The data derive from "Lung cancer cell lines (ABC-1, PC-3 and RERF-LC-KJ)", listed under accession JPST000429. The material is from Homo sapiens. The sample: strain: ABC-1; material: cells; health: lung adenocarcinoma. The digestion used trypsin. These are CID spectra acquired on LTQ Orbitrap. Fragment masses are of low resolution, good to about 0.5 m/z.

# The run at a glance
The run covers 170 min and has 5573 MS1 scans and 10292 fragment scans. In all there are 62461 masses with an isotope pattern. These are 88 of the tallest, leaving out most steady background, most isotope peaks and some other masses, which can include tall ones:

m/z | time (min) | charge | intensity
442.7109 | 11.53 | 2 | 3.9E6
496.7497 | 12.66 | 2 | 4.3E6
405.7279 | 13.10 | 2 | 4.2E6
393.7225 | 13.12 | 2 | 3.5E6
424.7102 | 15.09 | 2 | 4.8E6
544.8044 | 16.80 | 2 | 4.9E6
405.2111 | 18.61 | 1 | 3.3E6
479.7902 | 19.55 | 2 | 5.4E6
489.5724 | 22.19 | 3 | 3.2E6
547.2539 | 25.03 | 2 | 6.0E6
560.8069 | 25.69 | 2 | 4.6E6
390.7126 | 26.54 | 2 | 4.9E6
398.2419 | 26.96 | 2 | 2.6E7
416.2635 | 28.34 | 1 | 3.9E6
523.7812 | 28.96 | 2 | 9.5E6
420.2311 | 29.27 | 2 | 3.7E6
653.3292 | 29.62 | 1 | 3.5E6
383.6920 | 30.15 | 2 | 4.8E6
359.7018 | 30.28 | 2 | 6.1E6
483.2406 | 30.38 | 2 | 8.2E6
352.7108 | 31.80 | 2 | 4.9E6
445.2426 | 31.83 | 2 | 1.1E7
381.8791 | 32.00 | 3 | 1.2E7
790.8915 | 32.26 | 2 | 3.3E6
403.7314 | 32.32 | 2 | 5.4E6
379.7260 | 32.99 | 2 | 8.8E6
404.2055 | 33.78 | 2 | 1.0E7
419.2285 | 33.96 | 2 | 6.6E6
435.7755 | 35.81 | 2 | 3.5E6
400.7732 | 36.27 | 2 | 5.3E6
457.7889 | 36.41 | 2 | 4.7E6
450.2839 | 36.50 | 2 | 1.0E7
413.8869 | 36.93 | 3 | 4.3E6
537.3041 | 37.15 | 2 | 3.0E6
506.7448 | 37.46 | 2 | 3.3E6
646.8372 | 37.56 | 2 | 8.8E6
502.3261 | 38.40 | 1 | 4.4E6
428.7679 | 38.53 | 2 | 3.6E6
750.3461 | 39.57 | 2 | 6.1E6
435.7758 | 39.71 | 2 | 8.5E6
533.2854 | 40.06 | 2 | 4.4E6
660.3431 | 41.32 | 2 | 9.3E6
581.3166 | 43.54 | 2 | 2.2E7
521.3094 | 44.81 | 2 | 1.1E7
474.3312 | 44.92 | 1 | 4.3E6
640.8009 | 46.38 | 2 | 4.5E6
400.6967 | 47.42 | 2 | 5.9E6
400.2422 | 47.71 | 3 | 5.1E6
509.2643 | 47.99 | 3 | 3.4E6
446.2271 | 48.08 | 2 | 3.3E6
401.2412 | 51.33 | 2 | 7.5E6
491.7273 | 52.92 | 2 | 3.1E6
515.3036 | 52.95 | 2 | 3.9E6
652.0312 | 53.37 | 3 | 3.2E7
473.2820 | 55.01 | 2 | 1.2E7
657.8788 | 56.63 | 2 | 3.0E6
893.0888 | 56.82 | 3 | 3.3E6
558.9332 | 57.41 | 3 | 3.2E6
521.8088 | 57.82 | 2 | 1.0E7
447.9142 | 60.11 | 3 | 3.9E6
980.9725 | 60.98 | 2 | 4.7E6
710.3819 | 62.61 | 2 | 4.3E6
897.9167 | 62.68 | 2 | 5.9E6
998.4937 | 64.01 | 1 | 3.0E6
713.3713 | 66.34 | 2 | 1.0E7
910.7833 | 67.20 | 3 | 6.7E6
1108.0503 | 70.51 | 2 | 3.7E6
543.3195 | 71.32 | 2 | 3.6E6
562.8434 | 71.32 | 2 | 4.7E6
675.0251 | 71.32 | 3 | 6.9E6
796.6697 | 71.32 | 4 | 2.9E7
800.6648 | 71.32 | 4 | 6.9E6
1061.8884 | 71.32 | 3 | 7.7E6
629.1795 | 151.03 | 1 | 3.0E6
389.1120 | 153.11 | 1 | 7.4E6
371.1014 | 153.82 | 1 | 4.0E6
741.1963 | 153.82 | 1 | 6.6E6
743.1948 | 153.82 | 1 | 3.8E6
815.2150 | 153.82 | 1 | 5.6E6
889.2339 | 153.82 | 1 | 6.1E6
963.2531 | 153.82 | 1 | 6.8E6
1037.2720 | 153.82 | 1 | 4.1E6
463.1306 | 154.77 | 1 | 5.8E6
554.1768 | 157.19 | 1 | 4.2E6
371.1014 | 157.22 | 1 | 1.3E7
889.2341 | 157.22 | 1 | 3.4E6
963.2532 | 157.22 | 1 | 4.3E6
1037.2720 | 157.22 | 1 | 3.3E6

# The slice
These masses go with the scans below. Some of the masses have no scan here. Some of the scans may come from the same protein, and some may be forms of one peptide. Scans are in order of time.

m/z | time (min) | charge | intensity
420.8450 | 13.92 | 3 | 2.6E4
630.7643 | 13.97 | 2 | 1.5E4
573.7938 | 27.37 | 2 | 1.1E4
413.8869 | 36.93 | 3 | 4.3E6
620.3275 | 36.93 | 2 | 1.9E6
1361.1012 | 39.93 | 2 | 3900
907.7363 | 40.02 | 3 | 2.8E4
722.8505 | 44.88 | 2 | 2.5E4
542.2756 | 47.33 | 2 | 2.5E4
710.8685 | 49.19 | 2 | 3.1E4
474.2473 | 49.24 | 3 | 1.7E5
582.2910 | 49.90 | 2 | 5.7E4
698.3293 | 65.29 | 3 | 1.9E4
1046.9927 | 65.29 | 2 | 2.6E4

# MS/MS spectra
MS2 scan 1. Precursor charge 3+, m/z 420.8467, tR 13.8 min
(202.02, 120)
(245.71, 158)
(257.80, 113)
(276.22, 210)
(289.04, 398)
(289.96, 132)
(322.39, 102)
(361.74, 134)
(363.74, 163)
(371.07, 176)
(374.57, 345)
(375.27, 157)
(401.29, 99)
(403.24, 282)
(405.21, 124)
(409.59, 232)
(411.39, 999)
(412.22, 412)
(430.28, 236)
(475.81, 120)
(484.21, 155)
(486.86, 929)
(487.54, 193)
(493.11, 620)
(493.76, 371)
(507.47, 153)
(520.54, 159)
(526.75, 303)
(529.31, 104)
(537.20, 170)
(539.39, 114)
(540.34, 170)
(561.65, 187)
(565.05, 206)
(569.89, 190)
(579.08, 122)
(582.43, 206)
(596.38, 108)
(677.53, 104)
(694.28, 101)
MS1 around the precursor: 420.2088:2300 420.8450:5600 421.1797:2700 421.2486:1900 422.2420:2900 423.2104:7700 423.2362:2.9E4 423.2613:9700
Call: NC[+71.0371]IHTDDDEK
Conf.: 90%
What each peak is:
  276.22 y2
  289.04 b2
  361.74 y6++
  430.28 y7++
  486.86 y8++
  493.11 b8++
  539.39 b4

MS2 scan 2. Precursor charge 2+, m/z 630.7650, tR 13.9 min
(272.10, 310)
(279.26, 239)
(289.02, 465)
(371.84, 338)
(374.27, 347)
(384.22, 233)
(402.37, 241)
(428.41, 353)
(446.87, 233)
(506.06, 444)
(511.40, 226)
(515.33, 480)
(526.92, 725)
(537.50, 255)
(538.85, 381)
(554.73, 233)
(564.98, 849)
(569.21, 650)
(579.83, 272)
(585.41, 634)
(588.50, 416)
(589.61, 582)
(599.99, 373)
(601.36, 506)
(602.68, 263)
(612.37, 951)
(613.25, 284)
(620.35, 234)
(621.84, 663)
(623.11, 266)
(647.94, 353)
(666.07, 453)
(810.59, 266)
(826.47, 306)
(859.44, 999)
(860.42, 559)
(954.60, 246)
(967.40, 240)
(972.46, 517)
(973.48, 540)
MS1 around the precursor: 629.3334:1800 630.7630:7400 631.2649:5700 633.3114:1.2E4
Call: NC[+71.0371]IHTDDDEK
Conf.: 90%
What each peak is:
  272.10 b2-NH3
  289.02 b2
  374.27 a3
  384.22 b3-H2O
  402.37 b3
  506.06 y4
  621.84 parent-H2O++
  623.11 b5-NH3
  859.44 y7
  860.42 y7 isotope
  967.40 b8-H2O
  972.46 y8

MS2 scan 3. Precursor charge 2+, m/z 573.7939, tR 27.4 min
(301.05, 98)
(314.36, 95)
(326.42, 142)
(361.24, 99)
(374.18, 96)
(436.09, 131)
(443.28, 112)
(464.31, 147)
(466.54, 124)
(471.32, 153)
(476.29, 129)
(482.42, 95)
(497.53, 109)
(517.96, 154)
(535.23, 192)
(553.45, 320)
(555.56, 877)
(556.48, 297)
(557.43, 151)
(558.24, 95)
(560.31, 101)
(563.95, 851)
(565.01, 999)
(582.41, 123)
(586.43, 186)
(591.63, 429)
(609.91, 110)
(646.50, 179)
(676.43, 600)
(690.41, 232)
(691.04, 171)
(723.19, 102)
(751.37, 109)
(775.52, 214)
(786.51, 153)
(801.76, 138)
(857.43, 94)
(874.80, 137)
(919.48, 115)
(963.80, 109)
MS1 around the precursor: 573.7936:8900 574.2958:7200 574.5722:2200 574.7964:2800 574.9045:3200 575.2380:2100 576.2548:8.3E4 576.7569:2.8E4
Call: LNGSVVTDGER
Conf.: 99%
What each peak is:
  361.24 y3
  471.32 b5
  476.29 y4
  560.31 y5-NH3
  565.01 parent-H2O++
  676.43 y6
  775.52 y7
  786.51 b8
  919.48 y9

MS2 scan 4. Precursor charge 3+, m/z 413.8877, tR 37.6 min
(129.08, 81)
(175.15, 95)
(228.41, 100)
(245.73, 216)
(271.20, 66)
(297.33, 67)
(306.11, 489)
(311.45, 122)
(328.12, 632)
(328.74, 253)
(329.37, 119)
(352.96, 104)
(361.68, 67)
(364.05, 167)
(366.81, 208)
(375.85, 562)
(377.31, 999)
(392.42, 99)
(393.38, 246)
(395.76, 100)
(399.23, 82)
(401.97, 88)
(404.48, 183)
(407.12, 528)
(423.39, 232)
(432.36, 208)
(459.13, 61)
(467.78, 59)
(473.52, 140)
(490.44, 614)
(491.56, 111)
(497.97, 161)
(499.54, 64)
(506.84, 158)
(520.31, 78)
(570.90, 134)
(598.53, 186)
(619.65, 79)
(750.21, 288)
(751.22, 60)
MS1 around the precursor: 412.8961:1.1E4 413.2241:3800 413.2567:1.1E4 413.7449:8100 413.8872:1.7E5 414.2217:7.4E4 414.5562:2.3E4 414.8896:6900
Call: VKYETELAMR
Conf.: 99%
What each peak is:
  175.15 y1
  228.41 b2
  245.73 y4++
  306.11 y2
  311.45 b5++
  366.81 b6-H2O++
  375.85 b6++
  377.31 y3
  423.39 b7-H2O++
  432.36 b7++
  467.78 b8++
  490.44 y4
  491.56 y4 isotope
  497.97 y8-H2O++
  506.84 y8++
  520.31 b4
  570.90 y9++
  619.65 y5

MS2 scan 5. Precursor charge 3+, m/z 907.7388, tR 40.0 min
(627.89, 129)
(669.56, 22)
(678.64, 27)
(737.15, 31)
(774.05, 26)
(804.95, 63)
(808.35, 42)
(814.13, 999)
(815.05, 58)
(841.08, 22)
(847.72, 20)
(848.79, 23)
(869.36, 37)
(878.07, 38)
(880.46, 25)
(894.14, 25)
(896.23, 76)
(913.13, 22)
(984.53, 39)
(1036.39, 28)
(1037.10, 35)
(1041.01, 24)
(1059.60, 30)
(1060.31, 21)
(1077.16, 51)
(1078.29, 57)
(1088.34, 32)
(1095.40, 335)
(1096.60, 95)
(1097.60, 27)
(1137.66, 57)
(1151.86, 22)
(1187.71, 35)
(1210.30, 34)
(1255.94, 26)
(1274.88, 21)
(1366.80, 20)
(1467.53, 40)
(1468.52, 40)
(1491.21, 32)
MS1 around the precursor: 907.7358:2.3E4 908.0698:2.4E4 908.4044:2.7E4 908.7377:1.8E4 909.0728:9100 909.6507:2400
Call: SSSSVTTSETQPC[+71.0371]TPSSSDYSDLQR
Conf.: 90%
What each peak is:
  627.89 y11++
  737.15 b8
  814.13 y14++
  896.23 y7
  1036.39 y18++
  1095.40 b11
  1096.60 b11 isotope
  1137.66 y20++
  1467.53 b14
  1468.52 b14 isotope

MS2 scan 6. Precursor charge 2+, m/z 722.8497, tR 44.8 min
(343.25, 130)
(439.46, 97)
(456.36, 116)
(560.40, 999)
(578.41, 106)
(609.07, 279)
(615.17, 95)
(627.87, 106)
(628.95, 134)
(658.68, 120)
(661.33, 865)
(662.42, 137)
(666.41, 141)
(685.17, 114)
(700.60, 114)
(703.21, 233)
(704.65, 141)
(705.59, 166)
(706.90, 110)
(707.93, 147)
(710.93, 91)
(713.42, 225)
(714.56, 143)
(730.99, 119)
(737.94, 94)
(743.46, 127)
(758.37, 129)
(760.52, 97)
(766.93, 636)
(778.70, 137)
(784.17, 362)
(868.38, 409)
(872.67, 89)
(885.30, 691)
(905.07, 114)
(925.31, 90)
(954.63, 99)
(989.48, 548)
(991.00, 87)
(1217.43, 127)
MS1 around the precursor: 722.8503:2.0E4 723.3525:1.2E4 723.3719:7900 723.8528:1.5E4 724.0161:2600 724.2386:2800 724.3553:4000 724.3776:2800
Call: NIDINDVTPNC[+71.0371]R
Conf.: 90%
What each peak is:
  343.25 b3
  456.36 b4
  560.40 y4
  661.33 y5
  662.42 y5 isotope
  685.17 b6
  743.46 y6-NH3
  760.52 y6
  784.17 b7
  868.38 b8-NH3
  885.30 b8
  989.48 y8
  1217.43 y10

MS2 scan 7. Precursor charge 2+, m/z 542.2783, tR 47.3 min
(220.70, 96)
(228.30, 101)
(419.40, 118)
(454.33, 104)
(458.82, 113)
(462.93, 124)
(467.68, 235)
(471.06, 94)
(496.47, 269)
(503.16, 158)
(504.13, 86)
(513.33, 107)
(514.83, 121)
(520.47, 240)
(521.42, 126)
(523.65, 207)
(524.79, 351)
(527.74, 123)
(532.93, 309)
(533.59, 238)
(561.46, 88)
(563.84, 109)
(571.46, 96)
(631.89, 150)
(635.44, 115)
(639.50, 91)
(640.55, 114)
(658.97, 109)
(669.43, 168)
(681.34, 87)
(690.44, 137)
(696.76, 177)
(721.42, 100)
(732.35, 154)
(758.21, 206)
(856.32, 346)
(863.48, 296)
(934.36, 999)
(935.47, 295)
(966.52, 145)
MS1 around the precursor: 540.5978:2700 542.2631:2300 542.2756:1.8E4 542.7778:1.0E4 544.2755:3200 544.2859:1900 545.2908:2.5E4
Call: VKYETELAM
Conf.: 95%
What each peak is:
  228.30 b2
  503.16 b4-NH3
  532.93 parent-H2O++
  732.35 b6-H2O
  856.32 y7
  863.48 b7
  934.36 b8
  935.47 b8 isotope

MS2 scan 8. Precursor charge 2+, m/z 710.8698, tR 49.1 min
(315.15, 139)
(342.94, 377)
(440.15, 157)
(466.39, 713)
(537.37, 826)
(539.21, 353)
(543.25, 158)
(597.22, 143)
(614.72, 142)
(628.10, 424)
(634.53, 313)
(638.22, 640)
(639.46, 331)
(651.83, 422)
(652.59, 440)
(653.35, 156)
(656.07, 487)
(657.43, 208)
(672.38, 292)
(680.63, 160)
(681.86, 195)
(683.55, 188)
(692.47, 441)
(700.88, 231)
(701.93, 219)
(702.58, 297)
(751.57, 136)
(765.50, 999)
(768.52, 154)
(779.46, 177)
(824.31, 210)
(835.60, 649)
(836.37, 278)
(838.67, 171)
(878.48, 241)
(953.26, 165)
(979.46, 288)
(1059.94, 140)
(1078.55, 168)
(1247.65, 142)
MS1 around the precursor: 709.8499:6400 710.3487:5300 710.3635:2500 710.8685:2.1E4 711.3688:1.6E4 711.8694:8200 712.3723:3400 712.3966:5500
Call: (ac)-TKTDPAPMAPPPR
Conf.: 90%
What each peak is:
  466.39 y4
  537.37 y5
  765.50 y7

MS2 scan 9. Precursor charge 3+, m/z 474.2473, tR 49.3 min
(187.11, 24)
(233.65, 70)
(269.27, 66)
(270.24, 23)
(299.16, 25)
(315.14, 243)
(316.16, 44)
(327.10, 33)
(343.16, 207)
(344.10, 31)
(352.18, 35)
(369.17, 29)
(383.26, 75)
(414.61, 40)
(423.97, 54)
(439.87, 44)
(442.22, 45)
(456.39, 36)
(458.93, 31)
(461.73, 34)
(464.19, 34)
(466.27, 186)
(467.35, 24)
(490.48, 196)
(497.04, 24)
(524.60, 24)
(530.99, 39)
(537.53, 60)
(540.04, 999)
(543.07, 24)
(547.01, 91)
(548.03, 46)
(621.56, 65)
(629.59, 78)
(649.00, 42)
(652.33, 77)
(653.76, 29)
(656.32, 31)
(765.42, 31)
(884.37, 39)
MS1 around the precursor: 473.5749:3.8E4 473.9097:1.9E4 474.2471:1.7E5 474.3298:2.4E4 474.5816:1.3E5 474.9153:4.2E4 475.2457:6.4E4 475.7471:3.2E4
Call: (ac)-TKTDPAPMAPPPR
Conf.: 95%
What each peak is:
  352.18 y3-NH3
  369.17 y3
  383.26 y7++
  466.27 y4
  656.32 b6
  765.42 y7
  884.37 b8

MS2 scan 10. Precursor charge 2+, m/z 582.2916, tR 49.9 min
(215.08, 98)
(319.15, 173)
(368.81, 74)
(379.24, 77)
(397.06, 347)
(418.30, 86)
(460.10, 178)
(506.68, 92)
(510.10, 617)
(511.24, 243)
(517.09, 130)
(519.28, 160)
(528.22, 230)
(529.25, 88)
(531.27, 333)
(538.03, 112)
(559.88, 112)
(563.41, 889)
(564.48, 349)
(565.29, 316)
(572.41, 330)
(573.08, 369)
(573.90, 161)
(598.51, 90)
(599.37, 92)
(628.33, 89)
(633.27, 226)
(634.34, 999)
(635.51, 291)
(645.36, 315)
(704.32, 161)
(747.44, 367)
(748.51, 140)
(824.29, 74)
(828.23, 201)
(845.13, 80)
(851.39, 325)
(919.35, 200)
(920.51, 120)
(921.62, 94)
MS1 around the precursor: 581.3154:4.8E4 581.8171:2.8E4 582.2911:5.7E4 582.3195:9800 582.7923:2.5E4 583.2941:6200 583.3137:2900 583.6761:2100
Call: AQIFANTVDNA
Conf.: 99%
What each peak is:
  319.15 y3
  418.30 y4
  519.28 y5
  531.27 b5
  573.08 parent-H2O++
  628.33 b6-NH3
  633.27 y6
  645.36 b6
  704.32 y7
  851.39 y8

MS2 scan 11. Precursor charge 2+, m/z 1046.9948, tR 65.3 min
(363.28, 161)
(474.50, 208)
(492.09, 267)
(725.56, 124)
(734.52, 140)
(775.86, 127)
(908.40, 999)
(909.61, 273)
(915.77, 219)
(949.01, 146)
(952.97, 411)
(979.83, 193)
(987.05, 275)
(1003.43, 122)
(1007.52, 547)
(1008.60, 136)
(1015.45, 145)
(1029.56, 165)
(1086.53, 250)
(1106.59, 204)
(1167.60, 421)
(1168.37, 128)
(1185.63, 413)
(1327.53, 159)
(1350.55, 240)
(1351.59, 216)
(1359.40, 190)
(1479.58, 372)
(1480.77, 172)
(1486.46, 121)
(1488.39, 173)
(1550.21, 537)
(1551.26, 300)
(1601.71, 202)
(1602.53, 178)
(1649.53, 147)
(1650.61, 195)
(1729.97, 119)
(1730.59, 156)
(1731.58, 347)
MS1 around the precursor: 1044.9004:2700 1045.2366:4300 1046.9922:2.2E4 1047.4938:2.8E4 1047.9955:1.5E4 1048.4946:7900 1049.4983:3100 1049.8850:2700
Call: AVGDTVAEDEVVC[+71.0371]EIETDK
Conf.: 90%
What each peak is:
  363.28 y3
  492.09 y4
  734.52 y6
  775.86 y13++
  908.40 y7
  952.97 y17-H2O++
  1007.52 y8
  1008.60 y8 isotope
  1086.53 b11
  1106.59 y9
  1167.60 b12-H2O
  1185.63 b12
  1350.55 y11
  1351.59 y11 isotope
  1359.40 b13
  1479.58 y12
  1480.77 y12 isotope
  1488.39 b14
  1601.71 b15
  1602.53 b15 isotope
  1649.53 y14
  1730.59 b16

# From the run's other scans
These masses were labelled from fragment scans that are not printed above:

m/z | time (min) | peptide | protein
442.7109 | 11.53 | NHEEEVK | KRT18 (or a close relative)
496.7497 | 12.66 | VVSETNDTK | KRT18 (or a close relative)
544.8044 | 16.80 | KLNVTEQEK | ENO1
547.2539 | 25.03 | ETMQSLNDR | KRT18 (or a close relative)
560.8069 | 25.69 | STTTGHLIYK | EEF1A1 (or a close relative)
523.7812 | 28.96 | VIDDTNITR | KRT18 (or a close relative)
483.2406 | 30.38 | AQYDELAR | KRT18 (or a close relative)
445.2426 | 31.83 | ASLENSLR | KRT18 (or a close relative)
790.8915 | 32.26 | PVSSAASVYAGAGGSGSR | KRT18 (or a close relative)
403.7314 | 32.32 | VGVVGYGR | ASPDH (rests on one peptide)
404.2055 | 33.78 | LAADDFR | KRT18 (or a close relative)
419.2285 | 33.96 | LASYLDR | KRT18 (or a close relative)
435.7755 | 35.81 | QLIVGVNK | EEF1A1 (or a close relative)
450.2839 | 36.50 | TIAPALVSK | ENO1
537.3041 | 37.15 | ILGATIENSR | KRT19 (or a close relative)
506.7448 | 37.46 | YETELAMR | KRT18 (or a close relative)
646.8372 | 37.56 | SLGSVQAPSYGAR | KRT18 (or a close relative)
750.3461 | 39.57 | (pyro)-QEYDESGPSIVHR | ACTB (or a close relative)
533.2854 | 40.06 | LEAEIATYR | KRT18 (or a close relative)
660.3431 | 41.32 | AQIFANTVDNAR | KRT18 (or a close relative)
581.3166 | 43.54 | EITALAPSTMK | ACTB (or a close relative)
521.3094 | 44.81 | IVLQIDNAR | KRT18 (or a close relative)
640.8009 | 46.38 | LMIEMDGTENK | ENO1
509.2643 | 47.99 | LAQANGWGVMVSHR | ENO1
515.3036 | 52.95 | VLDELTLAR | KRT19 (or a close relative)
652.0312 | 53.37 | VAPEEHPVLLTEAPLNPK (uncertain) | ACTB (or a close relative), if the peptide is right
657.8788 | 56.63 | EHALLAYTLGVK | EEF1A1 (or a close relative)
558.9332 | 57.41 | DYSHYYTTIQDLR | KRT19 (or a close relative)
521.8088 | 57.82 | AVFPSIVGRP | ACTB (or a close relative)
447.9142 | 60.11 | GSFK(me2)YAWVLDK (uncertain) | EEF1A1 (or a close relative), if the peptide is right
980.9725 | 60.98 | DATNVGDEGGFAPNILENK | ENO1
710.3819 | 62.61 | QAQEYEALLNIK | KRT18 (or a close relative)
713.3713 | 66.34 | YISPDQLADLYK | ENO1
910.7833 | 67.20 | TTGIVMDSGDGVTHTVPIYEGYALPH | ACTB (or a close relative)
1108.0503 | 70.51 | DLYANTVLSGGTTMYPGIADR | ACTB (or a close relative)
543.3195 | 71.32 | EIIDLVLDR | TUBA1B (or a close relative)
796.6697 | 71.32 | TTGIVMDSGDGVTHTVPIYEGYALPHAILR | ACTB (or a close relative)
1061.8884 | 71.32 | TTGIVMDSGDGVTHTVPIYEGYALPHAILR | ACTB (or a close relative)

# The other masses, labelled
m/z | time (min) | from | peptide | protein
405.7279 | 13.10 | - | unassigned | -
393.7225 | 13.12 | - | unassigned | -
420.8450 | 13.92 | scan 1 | NC[+71.0371]IHTDDDEK | SQOR
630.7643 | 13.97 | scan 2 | NC[+71.0371]IHTDDDEK | SQOR
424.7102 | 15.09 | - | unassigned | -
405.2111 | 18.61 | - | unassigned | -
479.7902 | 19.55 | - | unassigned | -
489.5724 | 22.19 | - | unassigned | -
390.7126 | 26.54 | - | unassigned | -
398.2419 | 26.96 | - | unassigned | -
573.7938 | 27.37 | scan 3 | LNGSVVTDGER | TBCEL
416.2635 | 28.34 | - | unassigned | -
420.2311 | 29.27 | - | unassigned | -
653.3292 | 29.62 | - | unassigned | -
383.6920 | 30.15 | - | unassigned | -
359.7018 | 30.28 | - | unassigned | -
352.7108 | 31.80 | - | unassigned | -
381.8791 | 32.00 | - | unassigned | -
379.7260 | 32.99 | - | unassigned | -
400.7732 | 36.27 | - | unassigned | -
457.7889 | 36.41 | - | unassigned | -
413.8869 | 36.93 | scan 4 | VKYETELAMR | KRT18 (or a close relative)
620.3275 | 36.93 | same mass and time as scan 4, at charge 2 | VKYETELAMR | KRT18 (or a close relative)
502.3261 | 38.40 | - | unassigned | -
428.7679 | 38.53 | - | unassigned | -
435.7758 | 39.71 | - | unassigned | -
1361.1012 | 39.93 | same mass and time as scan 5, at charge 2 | SSSSVTTSETQPC[+71.0371]TPSSSDYSDLQR | VASP
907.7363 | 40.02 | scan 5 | SSSSVTTSETQPC[+71.0371]TPSSSDYSDLQR | VASP
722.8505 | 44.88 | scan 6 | NIDINDVTPNC[+71.0371]R | PSMC5
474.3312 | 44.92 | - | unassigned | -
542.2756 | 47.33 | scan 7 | VKYETELAM | KRT18 (or a close relative)
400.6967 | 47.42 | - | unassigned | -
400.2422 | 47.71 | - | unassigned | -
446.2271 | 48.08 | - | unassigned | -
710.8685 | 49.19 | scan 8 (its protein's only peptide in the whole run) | (ac)-TKTDPAPMAPPPR | CLIP3 (rests on one peptide)
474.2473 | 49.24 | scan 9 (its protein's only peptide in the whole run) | (ac)-TKTDPAPMAPPPR | CLIP3 (rests on one peptide)
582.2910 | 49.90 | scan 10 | AQIFANTVDNA | KRT18 (or a close relative)
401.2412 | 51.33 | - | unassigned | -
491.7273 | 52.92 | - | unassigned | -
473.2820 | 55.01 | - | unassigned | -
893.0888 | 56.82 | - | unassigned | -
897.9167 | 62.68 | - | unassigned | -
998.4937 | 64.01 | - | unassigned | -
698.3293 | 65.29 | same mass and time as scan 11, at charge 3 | AVGDTVAEDEVVC[+71.0371]EIETDK | DLST
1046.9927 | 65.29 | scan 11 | AVGDTVAEDEVVC[+71.0371]EIETDK | DLST
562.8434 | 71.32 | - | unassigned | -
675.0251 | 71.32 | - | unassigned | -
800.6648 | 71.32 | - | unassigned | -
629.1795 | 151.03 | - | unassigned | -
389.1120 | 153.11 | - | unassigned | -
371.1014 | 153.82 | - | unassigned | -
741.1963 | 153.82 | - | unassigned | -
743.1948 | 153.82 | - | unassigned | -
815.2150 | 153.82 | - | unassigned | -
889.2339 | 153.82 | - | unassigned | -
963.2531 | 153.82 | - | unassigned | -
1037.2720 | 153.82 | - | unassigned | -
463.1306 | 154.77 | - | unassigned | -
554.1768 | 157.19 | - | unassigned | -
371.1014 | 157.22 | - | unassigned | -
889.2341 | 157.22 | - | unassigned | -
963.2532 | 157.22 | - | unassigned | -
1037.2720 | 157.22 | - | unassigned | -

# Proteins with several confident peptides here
- Scans 4, 7 and 10: 3 peptides of Keratin, type I cytoskeletal 18 (KRT18, P05783). These scans cover residues 138-148 and 166-175 of its 430 residues.